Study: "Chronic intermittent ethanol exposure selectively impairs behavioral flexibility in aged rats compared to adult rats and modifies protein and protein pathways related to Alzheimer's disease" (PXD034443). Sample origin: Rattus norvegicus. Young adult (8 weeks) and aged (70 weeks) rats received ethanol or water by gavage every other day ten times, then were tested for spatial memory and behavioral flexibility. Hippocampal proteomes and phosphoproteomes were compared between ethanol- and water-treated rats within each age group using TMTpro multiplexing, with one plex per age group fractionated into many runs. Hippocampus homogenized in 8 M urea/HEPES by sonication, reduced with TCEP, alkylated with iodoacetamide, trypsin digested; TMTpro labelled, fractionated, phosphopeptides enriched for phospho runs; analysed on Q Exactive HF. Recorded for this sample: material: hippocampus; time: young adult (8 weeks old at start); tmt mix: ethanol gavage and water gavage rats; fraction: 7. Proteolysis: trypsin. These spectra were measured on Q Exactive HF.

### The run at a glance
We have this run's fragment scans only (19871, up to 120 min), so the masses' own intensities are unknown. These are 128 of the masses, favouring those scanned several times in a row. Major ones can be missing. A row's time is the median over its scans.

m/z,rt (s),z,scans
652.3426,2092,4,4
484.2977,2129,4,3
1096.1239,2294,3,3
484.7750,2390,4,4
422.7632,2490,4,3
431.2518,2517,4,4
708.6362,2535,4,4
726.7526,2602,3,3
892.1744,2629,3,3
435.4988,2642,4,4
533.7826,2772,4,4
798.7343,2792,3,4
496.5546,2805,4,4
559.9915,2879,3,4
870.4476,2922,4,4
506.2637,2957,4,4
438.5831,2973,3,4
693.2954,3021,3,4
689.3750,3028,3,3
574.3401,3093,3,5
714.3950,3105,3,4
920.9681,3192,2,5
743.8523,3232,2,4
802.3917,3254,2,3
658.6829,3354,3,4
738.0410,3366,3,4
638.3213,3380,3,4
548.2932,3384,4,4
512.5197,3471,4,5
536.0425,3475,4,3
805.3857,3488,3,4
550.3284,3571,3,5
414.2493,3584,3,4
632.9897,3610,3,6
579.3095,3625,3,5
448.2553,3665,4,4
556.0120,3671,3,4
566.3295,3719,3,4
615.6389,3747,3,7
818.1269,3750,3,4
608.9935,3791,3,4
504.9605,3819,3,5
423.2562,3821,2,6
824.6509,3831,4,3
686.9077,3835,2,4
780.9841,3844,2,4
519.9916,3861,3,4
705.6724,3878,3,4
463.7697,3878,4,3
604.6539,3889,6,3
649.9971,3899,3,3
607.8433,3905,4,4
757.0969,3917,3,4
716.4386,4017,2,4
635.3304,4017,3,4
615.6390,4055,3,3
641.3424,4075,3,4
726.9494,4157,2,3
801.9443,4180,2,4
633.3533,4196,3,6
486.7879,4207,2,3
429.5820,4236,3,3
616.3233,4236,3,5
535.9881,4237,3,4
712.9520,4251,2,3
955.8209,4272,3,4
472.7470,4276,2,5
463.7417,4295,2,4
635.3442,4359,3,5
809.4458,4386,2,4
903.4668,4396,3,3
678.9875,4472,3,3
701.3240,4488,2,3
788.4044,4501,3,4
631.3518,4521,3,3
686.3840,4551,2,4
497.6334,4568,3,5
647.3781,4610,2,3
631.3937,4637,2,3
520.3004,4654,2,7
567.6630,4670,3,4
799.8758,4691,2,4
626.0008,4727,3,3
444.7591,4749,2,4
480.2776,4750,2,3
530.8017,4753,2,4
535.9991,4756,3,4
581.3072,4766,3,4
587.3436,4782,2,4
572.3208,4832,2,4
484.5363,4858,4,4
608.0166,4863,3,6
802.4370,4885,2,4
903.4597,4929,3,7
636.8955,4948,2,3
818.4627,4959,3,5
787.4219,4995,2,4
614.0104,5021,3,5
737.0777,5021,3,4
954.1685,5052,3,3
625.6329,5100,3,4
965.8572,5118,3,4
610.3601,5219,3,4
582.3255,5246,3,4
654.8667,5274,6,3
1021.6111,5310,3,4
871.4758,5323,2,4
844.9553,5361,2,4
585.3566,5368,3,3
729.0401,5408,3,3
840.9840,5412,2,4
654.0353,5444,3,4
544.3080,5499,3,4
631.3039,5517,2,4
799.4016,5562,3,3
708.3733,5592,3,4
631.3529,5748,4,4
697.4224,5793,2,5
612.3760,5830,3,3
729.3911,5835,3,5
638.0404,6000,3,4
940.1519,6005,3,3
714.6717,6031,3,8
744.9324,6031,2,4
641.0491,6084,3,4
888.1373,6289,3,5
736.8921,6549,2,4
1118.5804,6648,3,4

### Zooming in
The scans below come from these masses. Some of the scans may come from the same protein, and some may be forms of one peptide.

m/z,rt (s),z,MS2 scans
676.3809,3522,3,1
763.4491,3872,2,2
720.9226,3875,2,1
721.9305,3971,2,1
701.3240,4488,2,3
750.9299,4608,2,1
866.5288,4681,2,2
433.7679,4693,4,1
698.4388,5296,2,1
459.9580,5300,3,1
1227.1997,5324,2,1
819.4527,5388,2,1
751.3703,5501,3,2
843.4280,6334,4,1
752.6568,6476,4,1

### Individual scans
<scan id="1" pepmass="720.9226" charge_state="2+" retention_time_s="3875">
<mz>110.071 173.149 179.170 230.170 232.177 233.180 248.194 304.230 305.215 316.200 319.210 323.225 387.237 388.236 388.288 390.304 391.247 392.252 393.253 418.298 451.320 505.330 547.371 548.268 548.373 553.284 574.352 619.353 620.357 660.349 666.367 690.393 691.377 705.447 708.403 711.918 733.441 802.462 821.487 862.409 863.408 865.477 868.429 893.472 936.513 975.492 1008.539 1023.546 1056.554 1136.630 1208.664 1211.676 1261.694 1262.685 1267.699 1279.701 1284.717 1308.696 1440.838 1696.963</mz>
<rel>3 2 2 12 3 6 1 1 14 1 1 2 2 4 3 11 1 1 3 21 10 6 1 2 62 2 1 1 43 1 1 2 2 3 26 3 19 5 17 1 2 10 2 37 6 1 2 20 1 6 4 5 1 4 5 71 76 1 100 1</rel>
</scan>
Proposed sequence: (tmtpro)-ISDIC(cam)PK(tmtpro) - almost certain, 99%
Source protein: CD9 antigen (Cd9, P40241)
Fragment ions: 305.215 -> whole tag, 390.304 -> a1+, 418.298 -> b1+, 451.320 -> y1+, 505.330 -> b2+, 548.373 -> y2+, 620.357 -> b3+, 690.393 -> y3-H2O+, 691.377 -> y3-NH3+, 705.447 -> a4+, 708.403 -> y3+, 711.918 -> p-H2O++, 733.441 -> b4+, 821.487 -> y4+, 865.477 -> a5+, 893.472 -> b5+, 936.513 -> y5+, 1023.546 -> y6+, 1440.838 -> p+

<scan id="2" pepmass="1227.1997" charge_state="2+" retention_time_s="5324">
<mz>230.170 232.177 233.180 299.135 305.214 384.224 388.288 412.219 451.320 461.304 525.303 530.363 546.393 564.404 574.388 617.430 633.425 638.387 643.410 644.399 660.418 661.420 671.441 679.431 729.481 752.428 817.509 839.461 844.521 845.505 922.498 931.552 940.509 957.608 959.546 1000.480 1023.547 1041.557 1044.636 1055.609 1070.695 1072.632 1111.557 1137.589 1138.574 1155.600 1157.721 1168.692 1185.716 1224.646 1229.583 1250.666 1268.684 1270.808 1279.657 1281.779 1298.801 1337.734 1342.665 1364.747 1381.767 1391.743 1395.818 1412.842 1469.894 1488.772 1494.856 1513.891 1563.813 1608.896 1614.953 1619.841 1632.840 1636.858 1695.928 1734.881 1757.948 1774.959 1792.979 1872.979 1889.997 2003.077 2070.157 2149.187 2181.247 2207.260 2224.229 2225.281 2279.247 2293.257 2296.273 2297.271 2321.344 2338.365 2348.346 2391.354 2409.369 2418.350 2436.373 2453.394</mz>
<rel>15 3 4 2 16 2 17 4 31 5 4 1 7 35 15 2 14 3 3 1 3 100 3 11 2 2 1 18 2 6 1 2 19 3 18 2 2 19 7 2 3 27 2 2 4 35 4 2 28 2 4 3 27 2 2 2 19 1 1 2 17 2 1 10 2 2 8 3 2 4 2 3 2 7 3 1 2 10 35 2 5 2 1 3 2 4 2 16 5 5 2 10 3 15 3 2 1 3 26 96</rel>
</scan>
Proposed sequence: DLK(tmtpro)PSNLLLNTTC(cam)DLK(tmtpro) - more likely than not, 65% or DLK(tmtpro)PSNLLINTTC(cam)DLK(tmtpro) - less likely, 30%
Source protein: Mitogen-activated protein kinase 1 (Mapk1, P63086) (or a close relative)
Fragment ions, assuming the first: 299.135 -> int PSN, 305.214 -> whole tag, 412.219 -> int PSNL, 451.320 -> y1+, 525.303 -> int PSNLL, 530.363 -> int K(tmtpro)P, 546.393 -> y2-H2O+, 564.404 -> y2+, 633.425 -> a3+, 638.387 -> int PSNLLL, 643.410 -> b3-H2O+, 644.399 -> b3-NH3+, 661.420 -> b3+, 679.431 -> y3+, 817.509 -> a5+, 839.461 -> y4+, 845.505 -> b5+, 922.498 -> y5-H2O+, 931.552 -> a6+, 940.509 -> y5+, 959.546 -> b6+, 1023.547 -> y6-H2O+, 1041.557 -> y6+, 1044.636 -> a7+, 1055.609 -> b7-NH3+, 1072.632 -> b7+, 1137.589 -> y7-H2O+, 1138.574 -> y7-NH3+, 1155.600 -> y7+, 1157.721 -> a8+, 1168.692 -> b8-NH3+, 1185.716 -> b8+, 1250.666 -> y8-H2O+, 1268.684 -> y8+, 1270.808 -> a9+, 1281.779 -> b9-NH3+, 1298.801 -> b9+, 1364.747 -> y9-NH3+, 1381.767 -> y9+, 1395.818 -> b10-NH3+, 1412.842 -> b10+, 1494.856 -> y10+, 1513.891 -> b11+, 1608.896 -> y11+, 1695.928 -> y12+, 1757.948 -> b13-NH3+, 1774.959 -> b13+, 1792.979 -> y13+, 1872.979 -> b14-NH3+, 1889.997 -> b14+, 2003.077 -> b15+, 2207.260 -> y14-H2O+, 2225.281 -> y14+, 2321.344 -> y15-NH3+, 2338.365 -> y15+, 2453.394 -> p+

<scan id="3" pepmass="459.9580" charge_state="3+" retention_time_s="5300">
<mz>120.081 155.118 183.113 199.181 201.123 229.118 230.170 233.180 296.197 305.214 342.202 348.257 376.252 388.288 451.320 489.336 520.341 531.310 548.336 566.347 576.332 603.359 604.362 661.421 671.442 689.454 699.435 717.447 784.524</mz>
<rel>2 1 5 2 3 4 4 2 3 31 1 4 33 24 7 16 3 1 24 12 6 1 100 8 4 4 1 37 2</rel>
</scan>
Proposed sequence: (tmtpro)-ALDLLD(-h2o)K(tmtpro) - highly likely, 85%
Source protein: Mitogen-activated protein kinase 1 (Mapk1, P63086) (or a close relative)
Fragment ions: 201.123 -> int LD-CO, 229.118 -> int LD, 305.214 -> whole tag, 342.202 -> int LDL, 348.257 -> a1+, 376.252 -> b1+, 451.320 -> y1+, 489.336 -> b2+, 531.310 -> y2-NH3+, 548.336 -> y2+, 604.362 -> b3+, 661.421 -> y3+, 689.454 -> a4+, 699.435 -> b4-H2O+, 717.447 -> b4+

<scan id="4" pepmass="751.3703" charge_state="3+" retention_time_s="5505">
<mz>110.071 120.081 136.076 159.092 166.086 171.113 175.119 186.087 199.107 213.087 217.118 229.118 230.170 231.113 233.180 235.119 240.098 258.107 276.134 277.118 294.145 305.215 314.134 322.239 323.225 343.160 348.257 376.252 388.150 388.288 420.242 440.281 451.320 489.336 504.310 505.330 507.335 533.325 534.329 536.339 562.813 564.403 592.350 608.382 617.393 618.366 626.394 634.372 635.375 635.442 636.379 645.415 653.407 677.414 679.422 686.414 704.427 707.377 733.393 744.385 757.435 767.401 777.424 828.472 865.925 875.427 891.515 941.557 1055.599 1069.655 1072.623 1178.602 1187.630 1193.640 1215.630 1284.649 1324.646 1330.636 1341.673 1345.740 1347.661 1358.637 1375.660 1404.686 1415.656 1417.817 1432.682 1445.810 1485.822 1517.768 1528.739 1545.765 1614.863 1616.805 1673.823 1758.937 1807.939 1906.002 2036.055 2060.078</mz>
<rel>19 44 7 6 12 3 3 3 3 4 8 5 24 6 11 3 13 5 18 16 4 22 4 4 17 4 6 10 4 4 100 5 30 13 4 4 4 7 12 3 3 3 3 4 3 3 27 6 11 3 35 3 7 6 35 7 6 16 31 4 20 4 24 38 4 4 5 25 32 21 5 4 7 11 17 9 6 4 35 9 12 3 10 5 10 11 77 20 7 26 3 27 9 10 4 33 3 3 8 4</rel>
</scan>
Proposed sequence: (tmtpro)-AIHMALNC(cam)C(cam)GIAGGVEQF - almost certain, 99%
Source protein: CD9 antigen (Cd9, P40241)
Fragment ions: 110.071 -> H immonium, 120.081 -> F immonium, 166.086 -> y1+, 186.087 -> int AGG, 276.134 -> y2-H2O+, 277.118 -> y2-NH3+, 294.145 -> y2+, 305.215 -> whole tag, 343.160 -> int GGVE, 348.257 -> a1+, 376.252 -> b1+, 489.336 -> b2+, 608.382 -> b3-H2O+, 626.394 -> b3+, 757.435 -> b4+, 828.472 -> b5+, 865.925 -> b14++, 941.557 -> b6+, 1055.599 -> b7+, 1187.630 -> a8+, 1215.630 -> b8+, 1347.661 -> a9+, 1358.637 -> b9-NH3+, 1375.660 -> b9+, 1404.686 -> a10+, 1415.656 -> b10-NH3+, 1432.682 -> b10+, 1517.768 -> a11+, 1528.739 -> b11-NH3+, 1545.765 -> b11+, 1616.805 -> b12+, 1673.823 -> b13+

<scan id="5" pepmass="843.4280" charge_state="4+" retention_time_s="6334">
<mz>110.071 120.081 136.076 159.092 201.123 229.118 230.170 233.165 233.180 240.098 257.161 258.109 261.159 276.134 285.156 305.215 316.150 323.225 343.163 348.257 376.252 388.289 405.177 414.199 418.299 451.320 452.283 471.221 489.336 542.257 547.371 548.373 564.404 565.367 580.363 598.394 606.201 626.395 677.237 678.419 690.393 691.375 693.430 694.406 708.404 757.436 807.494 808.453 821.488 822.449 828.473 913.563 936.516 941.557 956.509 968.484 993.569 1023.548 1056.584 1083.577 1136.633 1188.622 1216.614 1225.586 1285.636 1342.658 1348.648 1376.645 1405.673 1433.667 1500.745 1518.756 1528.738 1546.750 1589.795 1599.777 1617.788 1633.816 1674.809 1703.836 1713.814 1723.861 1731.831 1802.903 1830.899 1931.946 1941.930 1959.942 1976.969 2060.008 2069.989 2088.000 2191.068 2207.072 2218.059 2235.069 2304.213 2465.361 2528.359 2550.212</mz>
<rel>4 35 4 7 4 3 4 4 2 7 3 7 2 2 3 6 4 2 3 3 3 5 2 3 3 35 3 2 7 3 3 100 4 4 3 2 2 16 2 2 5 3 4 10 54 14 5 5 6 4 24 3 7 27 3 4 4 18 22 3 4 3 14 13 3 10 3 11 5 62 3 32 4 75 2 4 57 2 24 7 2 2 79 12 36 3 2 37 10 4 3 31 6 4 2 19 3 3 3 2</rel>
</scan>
Relative to scan 4, this peptide measures about 1118.59 Da heavier. The peaks in common include scan 4's b1+, b2+, b3+, b4+, b5+ and b6+.
Proposed sequence: (tmtpro)-AIHMALN(deam)C(cam)C(cam)GIAGGVEQFISDIC(cam)PK(tmtpro) - almost certain, 99%
Source protein: CD9 antigen (Cd9, P40241)
Fragment ions: 110.071 -> H immonium, 120.081 -> F immonium, 201.123 -> int IS, 229.118 -> int LN(deam), 233.165 -> int FI-CO, 240.098 -> int EQ-H2O, 258.109 -> int EQ, 261.159 -> int FI, 276.134 -> int QF, 285.156 -> int AGGV, 305.215 -> whole tag, 316.150 -> int ISD, 343.163 -> int GGVE, 348.257 -> a1+, 376.252 -> b1+, 405.177 -> int EQF, 414.199 -> int GVEQ, 451.320 -> y1+, 489.336 -> b2+, 548.373 -> y2+, 598.394 -> a3+, 626.395 -> b3+, 690.393 -> y3-H2O+, 691.375 -> y3-NH3+, 708.404 -> y3+, 757.436 -> b4+, 821.488 -> y4+, 828.473 -> b5+, 913.563 -> a6+, 936.516 -> y5+, 941.557 -> b6+, 1023.548 -> y6+, 1056.584 -> b7+, 1136.633 -> y7+, 1188.622 -> a8+, 1216.614 -> b8+, 1348.648 -> a9+, 1376.645 -> b9+, 1405.673 -> a10+, 1433.667 -> b10+, 1518.756 -> a11+, 1528.738 -> b11-H2O+, 1546.750 -> b11+, 1589.795 -> a12+, 1599.777 -> b12-H2O+, 1617.788 -> b12+, 1674.809 -> b13+, 1703.836 -> a14+, 1713.814 -> b14-H2O+, 1731.831 -> b14+, 1802.903 -> a15+, 1830.899 -> b15+, 1931.946 -> a16+, 1941.930 -> b16-H2O+, 1959.942 -> b16+, 2060.008 -> a17+, 2069.989 -> b17-H2O+, 2088.000 -> b17+, 2207.072 -> a18+, 2218.059 -> b18-NH3+, 2235.069 -> b18+, 2550.212 -> b21+

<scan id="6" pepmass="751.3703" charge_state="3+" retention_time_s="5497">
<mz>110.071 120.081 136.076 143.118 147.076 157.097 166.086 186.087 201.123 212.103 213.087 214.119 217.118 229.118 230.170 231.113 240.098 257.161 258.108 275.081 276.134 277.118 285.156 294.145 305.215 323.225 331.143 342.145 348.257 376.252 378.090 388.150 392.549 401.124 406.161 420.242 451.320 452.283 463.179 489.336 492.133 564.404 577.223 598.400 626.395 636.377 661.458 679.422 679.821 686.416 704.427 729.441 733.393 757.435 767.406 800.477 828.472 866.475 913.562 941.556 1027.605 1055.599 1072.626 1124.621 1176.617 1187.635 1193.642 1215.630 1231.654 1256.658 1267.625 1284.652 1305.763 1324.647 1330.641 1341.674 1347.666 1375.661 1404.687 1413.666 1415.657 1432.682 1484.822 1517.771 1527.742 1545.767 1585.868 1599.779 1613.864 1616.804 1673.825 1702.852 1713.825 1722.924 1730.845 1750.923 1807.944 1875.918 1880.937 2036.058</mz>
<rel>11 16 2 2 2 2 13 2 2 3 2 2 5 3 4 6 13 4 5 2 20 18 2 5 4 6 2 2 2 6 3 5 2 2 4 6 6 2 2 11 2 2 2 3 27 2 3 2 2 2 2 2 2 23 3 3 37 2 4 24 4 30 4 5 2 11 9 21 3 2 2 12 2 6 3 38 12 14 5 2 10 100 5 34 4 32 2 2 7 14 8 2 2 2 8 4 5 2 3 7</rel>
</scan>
The same precursor as scan 4 and at about the same time. Recurring here: that scan's b8+, b9+, b10+, b11+, b12+, b13+, y1+ and y2+.
Proposed sequence: (tmtpro)-AIHMALNC(cam)C(cam)GIAGGVEQF - almost certain, 99%
Source protein: CD9 antigen (Cd9, P40241)
Fragment ions: 110.071 -> H immonium, 120.081 -> F immonium, 157.097 -> int GV, 166.086 -> y1+, 186.087 -> int AGG, 201.123 -> int VE-CO, 214.119 -> int GGV, 229.118 -> int VE, 240.098 -> int EQ-H2O, 258.108 -> int EQ, 275.081 -> int NC(cam), 276.134 -> y2-H2O+, 277.118 -> y2-NH3+, 285.156 -> int AGGV, 294.145 -> y2+, 305.215 -> whole tag, 331.143 -> int C(cam)GI, 348.257 -> a1+, 376.252 -> b1+, 378.090 -> int C(cam)C(cam)G, 406.161 -> y3-NH3+, 489.336 -> b2+, 492.133 -> int NC(cam)C(cam)G, 598.400 -> a3+, 626.395 -> b3+, 679.821 -> b9-NH3++, 729.441 -> a4+, 757.435 -> b4+, 800.477 -> a5+, 828.472 -> b5+, 913.562 -> a6+, 941.556 -> b6+, 1027.605 -> a7+, 1055.599 -> b7+, 1187.635 -> a8+, 1215.630 -> b8+, 1347.666 -> a9+, 1375.661 -> b9+, 1404.687 -> a10+, 1415.657 -> b10-NH3+, 1432.682 -> b10+, 1517.771 -> a11+, 1545.767 -> b11+, 1599.779 -> b12-NH3+, 1616.804 -> b12+, 1673.825 -> b13+, 1702.852 -> a14+, 1713.825 -> b14-NH3+, 1730.845 -> b14+

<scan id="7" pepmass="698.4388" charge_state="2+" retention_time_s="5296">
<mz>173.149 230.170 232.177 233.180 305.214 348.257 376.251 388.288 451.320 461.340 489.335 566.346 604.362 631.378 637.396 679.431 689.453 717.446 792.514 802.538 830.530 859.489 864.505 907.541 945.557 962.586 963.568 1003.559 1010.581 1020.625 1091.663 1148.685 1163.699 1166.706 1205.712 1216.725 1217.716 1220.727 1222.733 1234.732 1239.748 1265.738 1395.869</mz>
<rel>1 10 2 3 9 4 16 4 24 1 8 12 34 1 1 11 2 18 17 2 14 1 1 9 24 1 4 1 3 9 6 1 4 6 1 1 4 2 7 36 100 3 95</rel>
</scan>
Against scan 3, this peptide measures about 18.01 Da heavier. The peaks in common include that scan's b1+, b2+, b3+, b4+ and y1+. Shifted by that mass: that scan's y2+ to 566.346, y3+ to 679.431.
Proposed sequence: (tmtpro)-ALDLLDK(tmtpro) - highly likely, 90% or (tmtpro)-ALDLIDK(tmtpro) - less likely, 10%
Source protein: Mitogen-activated protein kinase 1 (Mapk1, P63086) (or a close relative)
Fragment ions, assuming the first: 305.214 -> whole tag, 348.257 -> a1+, 376.251 -> b1+, 451.320 -> y1+, 461.340 -> a2+, 489.335 -> b2+, 566.346 -> y2+, 604.362 -> b3+, 679.431 -> y3+, 689.453 -> a4+, 717.446 -> b4+, 792.514 -> y4+, 802.538 -> a5+, 830.530 -> b5+, 907.541 -> y5+, 945.557 -> b6+, 1020.625 -> y6+, 1395.869 -> p+

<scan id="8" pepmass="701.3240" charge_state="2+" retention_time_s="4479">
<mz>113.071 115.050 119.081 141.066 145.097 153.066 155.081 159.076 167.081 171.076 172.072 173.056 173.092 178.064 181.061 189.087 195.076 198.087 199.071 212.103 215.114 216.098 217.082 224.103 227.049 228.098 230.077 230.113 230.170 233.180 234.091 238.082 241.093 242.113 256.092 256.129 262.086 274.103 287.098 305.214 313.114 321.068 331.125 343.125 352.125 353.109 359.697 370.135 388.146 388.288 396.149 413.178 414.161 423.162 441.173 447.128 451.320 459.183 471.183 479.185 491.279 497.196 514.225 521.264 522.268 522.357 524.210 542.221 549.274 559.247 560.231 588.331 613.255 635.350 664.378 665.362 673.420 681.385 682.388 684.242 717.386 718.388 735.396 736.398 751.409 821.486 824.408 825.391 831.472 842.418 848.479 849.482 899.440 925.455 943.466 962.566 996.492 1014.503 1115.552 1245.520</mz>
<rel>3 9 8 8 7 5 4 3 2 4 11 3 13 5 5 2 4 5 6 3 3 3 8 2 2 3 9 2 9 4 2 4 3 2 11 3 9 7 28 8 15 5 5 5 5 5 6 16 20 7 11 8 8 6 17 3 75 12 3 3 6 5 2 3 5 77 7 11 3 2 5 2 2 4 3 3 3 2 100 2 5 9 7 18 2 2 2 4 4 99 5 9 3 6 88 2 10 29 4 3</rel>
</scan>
Proposed sequence: no peptide assigned

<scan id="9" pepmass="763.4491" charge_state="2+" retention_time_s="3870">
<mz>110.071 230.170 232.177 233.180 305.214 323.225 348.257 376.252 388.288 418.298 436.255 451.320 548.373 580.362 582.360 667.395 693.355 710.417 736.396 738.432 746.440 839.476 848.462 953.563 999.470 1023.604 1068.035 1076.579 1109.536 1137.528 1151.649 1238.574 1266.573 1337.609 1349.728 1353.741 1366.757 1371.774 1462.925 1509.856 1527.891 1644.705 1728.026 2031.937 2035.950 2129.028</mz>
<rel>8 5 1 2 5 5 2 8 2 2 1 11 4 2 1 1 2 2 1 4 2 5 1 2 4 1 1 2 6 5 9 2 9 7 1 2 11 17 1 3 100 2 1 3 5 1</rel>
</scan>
Proposed sequence: (tmtpro)-APTIEQMK(tmtpro) - highly likely, 90%
Source protein: Mitogen-activated protein kinase 1 (Mapk1, P63086)
Fragment ions: 305.214 -> whole tag, 348.257 -> a1+, 376.252 -> b1+, 451.320 -> y1+, 582.360 -> y2+, 710.417 -> y3+

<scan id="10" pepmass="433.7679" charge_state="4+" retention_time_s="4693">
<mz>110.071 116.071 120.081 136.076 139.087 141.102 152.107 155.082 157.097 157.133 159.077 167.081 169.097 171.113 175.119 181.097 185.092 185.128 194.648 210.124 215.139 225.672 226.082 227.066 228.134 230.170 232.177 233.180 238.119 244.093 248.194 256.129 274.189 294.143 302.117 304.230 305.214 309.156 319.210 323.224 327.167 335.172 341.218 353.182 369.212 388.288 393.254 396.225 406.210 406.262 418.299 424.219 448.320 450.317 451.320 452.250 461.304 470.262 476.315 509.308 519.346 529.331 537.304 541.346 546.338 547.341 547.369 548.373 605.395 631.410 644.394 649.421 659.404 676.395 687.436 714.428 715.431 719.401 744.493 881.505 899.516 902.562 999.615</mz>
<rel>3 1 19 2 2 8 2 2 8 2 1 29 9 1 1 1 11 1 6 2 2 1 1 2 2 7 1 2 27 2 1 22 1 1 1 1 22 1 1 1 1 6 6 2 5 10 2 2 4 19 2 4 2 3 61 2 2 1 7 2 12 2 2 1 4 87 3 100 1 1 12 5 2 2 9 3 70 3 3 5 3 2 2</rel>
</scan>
Proposed sequence: (tmtpro)-EIPAPSALTPK(tmtpro) - almost certain, 98%
Source protein: Plasma membrane calcium-transporting ATPase 3 (Atp2b3, Q64568)
Fragment ions: 141.102 -> int PA-CO, 157.097 -> int PS-CO, 157.133 -> int AL-CO, 159.077 -> int SA, 167.081 -> int PS-H2O, 169.097 -> int PA, 185.092 -> int PS, 185.128 -> int AL, 215.139 -> int LT, 238.119 -> int APS-H2O, 256.129 -> int APS, 305.214 -> whole tag, 327.167 -> int APSA, 353.182 -> int PAPS, 369.212 -> int PSAL, 406.262 -> a1+, 424.219 -> int PAPSA, 451.320 -> y1+, 470.262 -> int PSALT, 519.346 -> a2+, 529.331 -> b2-H2O+, 537.304 -> int PAPSAL, 547.341 -> b2+, 548.373 -> y2+, 631.410 -> y3-H2O+, 644.394 -> b3+, 649.421 -> y3+, 687.436 -> a4+, 715.431 -> b4+, 744.493 -> y4-H2O+, 881.505 -> b6-H2O+, 899.516 -> b6+, 902.562 -> y6-H2O+, 999.615 -> y7-H2O+

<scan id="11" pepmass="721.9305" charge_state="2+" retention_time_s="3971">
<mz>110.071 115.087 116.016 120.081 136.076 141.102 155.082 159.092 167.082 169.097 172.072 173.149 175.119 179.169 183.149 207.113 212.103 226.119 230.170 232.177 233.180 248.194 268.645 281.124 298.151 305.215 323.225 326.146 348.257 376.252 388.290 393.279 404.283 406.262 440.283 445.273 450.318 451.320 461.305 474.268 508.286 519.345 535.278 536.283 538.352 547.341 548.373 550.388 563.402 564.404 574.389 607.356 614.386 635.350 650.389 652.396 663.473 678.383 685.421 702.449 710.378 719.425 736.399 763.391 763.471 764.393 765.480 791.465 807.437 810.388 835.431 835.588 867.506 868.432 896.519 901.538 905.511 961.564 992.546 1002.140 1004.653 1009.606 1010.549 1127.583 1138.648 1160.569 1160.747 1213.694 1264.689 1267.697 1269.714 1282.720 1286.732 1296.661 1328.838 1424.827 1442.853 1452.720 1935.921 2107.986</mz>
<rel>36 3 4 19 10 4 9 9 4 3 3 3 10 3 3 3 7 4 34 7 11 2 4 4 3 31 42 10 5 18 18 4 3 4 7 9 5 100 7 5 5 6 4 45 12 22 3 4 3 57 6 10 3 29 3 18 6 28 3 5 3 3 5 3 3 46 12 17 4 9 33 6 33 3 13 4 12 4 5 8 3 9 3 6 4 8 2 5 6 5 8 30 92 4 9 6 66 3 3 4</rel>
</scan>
Proposed sequence: (tmtpro)-EIMLNSK(tmtpro) - almost certain, 99%
Source protein: Mitogen-activated protein kinase 1 (Mapk1, P63086) (or a close relative)
Fragment ions: 305.215 -> whole tag, 406.262 -> a1+, 451.320 -> y1+, 519.345 -> a2+, 538.352 -> y2+, 547.341 -> b2+, 650.389 -> a3+, 652.396 -> y3+, 678.383 -> b3+, 763.471 -> a4+, 765.480 -> y4+, 791.465 -> b4+, 896.519 -> y5+, 905.511 -> b5+, 992.546 -> b6+, 1009.606 -> y6+, 1442.853 -> p+

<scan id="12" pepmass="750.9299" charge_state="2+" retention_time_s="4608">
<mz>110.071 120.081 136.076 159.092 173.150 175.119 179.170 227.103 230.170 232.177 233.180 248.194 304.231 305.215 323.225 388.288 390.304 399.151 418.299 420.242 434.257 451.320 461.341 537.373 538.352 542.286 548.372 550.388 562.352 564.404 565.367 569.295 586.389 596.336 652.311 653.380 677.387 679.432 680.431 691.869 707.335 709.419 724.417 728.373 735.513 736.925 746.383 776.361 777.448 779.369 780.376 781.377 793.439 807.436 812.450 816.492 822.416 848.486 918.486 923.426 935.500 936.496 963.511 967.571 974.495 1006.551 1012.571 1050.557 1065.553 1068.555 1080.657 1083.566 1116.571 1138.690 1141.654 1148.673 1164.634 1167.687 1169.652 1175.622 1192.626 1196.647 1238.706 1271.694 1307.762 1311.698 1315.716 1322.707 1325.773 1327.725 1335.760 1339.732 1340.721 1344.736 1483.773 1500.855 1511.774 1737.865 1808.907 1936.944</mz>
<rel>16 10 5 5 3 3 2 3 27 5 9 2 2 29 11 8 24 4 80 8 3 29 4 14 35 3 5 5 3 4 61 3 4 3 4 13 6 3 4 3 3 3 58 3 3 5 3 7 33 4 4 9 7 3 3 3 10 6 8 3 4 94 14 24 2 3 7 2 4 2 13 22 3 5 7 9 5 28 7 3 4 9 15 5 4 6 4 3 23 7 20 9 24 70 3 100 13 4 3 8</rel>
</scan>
Proposed sequence: (tmtpro)-LFPN(deam)ADSK(tmtpro) - almost certain, 99%
Source protein: Mitogen-activated protein kinase 1 (Mapk1, P63086)
Fragment ions: 120.081 -> F immonium, 305.215 -> whole tag, 390.304 -> a1+, 399.151 -> int PN(deam)AD, 418.299 -> b1+, 451.320 -> y1+, 537.373 -> a2+, 538.352 -> y2+, 542.286 -> y7++, 565.367 -> b2+, 653.380 -> y3+, 724.417 -> y4+, 777.448 -> b4+, 822.416 -> y5-NH3+, 848.486 -> b5+, 918.486 -> y6-H2O+, 936.496 -> y6+, 963.511 -> b6+, 1065.553 -> y7-H2O+, 1083.566 -> y7+, 1500.855 -> p+

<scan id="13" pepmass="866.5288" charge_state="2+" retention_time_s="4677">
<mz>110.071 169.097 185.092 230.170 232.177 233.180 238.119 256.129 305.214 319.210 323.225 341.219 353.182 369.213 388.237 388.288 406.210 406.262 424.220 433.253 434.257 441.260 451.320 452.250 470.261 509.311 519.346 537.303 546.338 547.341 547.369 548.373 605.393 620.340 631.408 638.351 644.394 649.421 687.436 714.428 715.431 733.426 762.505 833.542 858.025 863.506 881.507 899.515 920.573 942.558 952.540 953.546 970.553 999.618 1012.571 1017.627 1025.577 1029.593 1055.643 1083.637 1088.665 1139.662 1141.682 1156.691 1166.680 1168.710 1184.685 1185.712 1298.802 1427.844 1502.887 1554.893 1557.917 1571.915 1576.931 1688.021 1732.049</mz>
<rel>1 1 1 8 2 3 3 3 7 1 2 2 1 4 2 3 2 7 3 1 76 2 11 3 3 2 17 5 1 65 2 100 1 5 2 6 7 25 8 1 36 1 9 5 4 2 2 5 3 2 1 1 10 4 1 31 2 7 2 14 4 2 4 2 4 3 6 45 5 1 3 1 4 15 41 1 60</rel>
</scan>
The same neutral mass as scan 10, at another charge and at about the same time. The peaks in common include that scan's b2+, b3+, b4+, b6+, y1+, y2+ and y3+.
Proposed sequence: (tmtpro)-EIPAPSALTPK(tmtpro) - almost certain, 99%
Source protein: Plasma membrane calcium-transporting ATPase 3 (Atp2b3, Q64568)
Fragment ions: 169.097 -> int PA, 185.092 -> int PS, 238.119 -> int APS-H2O, 256.129 -> int APS, 305.214 -> whole tag, 353.182 -> int PAPS, 369.213 -> int PSAL, 406.262 -> a1+, 424.220 -> int PAPSA, 434.257 -> b1+, 451.320 -> y1+, 470.261 -> int PSALT, 519.346 -> a2+, 537.303 -> int PAPSAL, 547.341 -> b2+, 548.373 -> y2+, 631.408 -> y3-H2O+, 644.394 -> b3+, 649.421 -> y3+, 687.436 -> a4+, 715.431 -> b4+, 762.505 -> y4+, 833.542 -> y5+, 881.507 -> b6-H2O+, 899.515 -> b6+, 920.573 -> y6+, 942.558 -> a7+, 952.540 -> b7-H2O+, 970.553 -> b7+, 999.618 -> y7-H2O+, 1017.627 -> y7+, 1055.643 -> a8+, 1083.637 -> b8+, 1088.665 -> y8+, 1156.691 -> a9+, 1166.680 -> b9-H2O+, 1184.685 -> b9+, 1185.712 -> y9+, 1298.802 -> y10+, 1732.049 -> p+

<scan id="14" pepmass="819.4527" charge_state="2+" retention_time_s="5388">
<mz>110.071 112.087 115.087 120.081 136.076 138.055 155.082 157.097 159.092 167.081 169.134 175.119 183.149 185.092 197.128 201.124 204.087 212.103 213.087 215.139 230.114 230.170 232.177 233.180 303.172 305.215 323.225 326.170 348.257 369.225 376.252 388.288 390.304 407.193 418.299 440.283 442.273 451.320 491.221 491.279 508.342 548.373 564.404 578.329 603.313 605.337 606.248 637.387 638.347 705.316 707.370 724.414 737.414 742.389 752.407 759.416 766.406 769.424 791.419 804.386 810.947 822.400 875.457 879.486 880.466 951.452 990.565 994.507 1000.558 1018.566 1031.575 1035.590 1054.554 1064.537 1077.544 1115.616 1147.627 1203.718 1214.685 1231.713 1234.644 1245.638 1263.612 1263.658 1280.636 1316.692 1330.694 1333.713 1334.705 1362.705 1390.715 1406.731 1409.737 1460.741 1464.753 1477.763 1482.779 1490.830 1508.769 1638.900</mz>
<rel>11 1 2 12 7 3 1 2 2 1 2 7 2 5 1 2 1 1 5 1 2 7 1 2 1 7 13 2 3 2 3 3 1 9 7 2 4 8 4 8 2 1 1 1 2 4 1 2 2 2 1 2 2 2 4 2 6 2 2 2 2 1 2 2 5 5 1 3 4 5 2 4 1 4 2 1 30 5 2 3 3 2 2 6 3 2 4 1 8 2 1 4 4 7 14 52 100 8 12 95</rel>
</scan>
Proposed sequence: (tmtpro)-ADFQLRPVPSGF - almost certain, 99%
Source protein: Protein tweety homolog 1 (Ttyh1, P0C5X8)
Fragment ions: 112.087 -> R-NH3 immonium, 120.081 -> F immonium, 305.215 -> whole tag, 348.257 -> a1+, 376.252 -> b1+, 407.193 -> y4+, 491.279 -> b2+, 603.313 -> y6+, 638.347 -> b3+, 742.389 -> y7-NH3+, 759.416 -> y7+, 766.406 -> b4+, 810.947 -> p-NH3++, 879.486 -> b5+, 1000.558 -> y9+, 1018.566 -> b6-NH3+, 1035.590 -> b6+, 1115.616 -> b7-NH3+, 1147.627 -> y10+, 1203.718 -> a8+, 1214.685 -> b8-NH3+, 1231.713 -> b8+, 1245.638 -> y11-NH3+

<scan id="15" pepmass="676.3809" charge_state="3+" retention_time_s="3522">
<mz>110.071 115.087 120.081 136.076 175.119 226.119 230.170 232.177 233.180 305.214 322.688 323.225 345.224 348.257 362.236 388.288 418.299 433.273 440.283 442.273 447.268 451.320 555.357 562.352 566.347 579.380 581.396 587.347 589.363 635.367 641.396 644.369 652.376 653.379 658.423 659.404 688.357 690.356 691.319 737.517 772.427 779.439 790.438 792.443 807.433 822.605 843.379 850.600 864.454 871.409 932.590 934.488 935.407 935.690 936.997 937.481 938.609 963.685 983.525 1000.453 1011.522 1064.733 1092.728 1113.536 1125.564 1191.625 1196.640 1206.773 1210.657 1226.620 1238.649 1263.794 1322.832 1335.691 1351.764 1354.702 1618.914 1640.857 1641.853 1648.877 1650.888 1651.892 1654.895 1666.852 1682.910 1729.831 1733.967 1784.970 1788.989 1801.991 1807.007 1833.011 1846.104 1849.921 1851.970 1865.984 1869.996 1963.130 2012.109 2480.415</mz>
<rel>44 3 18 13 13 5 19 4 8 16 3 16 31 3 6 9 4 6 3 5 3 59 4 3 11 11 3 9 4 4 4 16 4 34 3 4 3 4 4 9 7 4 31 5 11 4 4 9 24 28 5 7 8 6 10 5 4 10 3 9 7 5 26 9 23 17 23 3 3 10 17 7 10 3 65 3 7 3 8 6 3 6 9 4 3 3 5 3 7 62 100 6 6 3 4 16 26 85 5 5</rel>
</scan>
Proposed sequence: (tmtpro)-K(tmtpro)IIEPM(ox)AC(cam)DGLR - highly likely, 90%
Source protein: Plasma membrane calcium-transporting ATPase 3 (Atp2b3, Q64568)
Fragment ions: 175.119 -> y1+, 305.214 -> whole tag, 345.224 -> y3+, 691.319 -> y6+, 737.517 -> b1+, 822.605 -> a2+, 850.600 -> b2+, 871.409 -> y8-CH4SO+, 935.407 -> y8+, 935.690 -> a3+, 963.685 -> b3+, 1000.453 -> y9-CH4SO+, 1064.733 -> a4+, 1092.728 -> b4+, 1113.536 -> y10-CH4SO+, 1226.620 -> y11-CH4SO+, 1618.914 -> b9-CH4SO+, 1682.910 -> b9+

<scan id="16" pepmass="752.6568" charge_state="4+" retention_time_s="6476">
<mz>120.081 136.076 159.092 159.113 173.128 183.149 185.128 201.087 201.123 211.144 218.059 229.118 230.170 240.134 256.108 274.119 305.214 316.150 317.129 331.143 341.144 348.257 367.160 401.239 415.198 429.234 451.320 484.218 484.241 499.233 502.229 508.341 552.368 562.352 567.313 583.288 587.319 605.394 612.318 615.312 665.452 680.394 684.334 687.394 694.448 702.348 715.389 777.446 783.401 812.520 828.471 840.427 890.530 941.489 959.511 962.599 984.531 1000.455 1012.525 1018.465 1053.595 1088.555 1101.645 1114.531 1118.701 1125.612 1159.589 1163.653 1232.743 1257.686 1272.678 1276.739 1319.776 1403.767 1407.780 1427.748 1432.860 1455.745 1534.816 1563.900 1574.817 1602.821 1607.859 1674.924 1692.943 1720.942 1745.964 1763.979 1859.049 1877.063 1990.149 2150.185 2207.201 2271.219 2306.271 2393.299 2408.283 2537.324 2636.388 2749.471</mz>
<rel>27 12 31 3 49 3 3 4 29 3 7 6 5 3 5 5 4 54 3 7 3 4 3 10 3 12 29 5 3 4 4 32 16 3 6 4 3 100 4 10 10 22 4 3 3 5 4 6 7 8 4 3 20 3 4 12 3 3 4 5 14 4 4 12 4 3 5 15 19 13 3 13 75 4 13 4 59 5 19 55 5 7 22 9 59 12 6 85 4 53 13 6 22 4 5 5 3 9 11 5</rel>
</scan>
Proposed sequence: SIDIWSVGC(cam)ILAEMLSNRPIFPGK(tmtpro) - almost certain, 99%
Source protein: Mitogen-activated protein kinase 1 (Mapk1, P63086) (or a close relative)
Fragment ions: 120.081 -> F immonium, 159.092 -> W immonium, 173.128 -> a2+, 183.149 -> int PI-CO, 185.128 -> int LA, 201.087 -> int AE, 201.123 -> b2+, 211.144 -> int PI, 218.059 -> int GC(cam), 229.118 -> int ID, 256.108 -> int WS-H2O, 274.119 -> int WS, 305.214 -> whole tag, 316.150 -> b3+, 317.129 -> int VGC(cam), 331.143 -> int GC(cam)I, 401.239 -> a4+, 415.198 -> int DIW, 429.234 -> b4+, 451.320 -> y1+, 502.229 -> int DIWS, 508.341 -> y2+, 587.319 -> a5+, 605.394 -> y3+, 615.312 -> b5+, 684.334 -> b6-H2O+, 702.348 -> b6+, 783.401 -> b7-H2O+, 840.427 -> b8-H2O+, 962.599 -> y6+, 1000.455 -> b9-H2O+, 1018.465 -> b9+, 1118.701 -> y7+, 1232.743 -> y8+, 1319.776 -> y9+, 1432.860 -> y10+, 1563.900 -> y11+, 1674.924 -> y12-H2O+, 1692.943 -> y12+, 1745.964 -> y13-H2O+, 1763.979 -> y13+, 1859.049 -> y14-H2O+, 1877.063 -> y14+, 1990.149 -> y15+, 2150.185 -> y16+, 2207.201 -> y17+, 2306.271 -> y18+, 2393.299 -> y19+

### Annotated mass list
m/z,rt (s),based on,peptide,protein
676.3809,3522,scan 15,(tmtpro)-K(tmtpro)IIEPM(ox)AC(cam)DGLR,Atp2b3
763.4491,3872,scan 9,(tmtpro)-APTIEQMK(tmtpro),Mapk1
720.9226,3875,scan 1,(tmtpro)-ISDIC(cam)PK(tmtpro),Cd9
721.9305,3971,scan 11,(tmtpro)-EIMLNSK(tmtpro),Mapk1 (or a close relative)
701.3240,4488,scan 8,no label,-
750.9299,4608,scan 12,(tmtpro)-LFPN(deam)ADSK(tmtpro),Mapk1
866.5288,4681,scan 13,(tmtpro)-EIPAPSALTPK(tmtpro),Atp2b3
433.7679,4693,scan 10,(tmtpro)-EIPAPSALTPK(tmtpro),Atp2b3
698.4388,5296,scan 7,(tmtpro)-ALDLLDK(tmtpro),Mapk1 (or a close relative)
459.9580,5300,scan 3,(tmtpro)-ALDLLD(-h2o)K(tmtpro),Mapk1 (or a close relative)
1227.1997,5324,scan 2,DLK(tmtpro)PSNLLLNTTC(cam)DLK(tmtpro) (I or L uncertain),Mapk1 (or a close relative)
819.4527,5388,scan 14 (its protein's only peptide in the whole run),(tmtpro)-ADFQLRPVPSGF,Ttyh1 (rests on one peptide)
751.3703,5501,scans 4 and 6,(tmtpro)-AIHMALNC(cam)C(cam)GIAGGVEQF,Cd9
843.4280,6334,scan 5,(tmtpro)-AIHMALN(deam)C(cam)C(cam)GIAGGVEQFISDIC(cam)PK(tmtpro),Cd9
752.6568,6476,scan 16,SIDIWSVGC(cam)ILAEMLSNRPIFPGK(tmtpro),Mapk1 (or a close relative)

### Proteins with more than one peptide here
- Scans 1, 4, 5 and 6: 3 peptides of CD9 antigen (Cd9, P40241). These scans cover residues 143-167 of its 226 residues.
- Scans 2, 3, 7, 9, 11, 12 and 16: 6 peptides of Mitogen-activated protein kinase 1 (Mapk1, P63086). These scans cover residues 90-97, 147-162, 195-201, 206-229 and 276-290 of its 358 residues. 4 of the peptides could also come from a close relative.
- Scans 10, 13 and 15: 2 peptides of Plasma membrane calcium-transporting ATPase 3 (Atp2b3, Q64568). These scans cover residues 497-507 and 633-644 of its 1258 residues.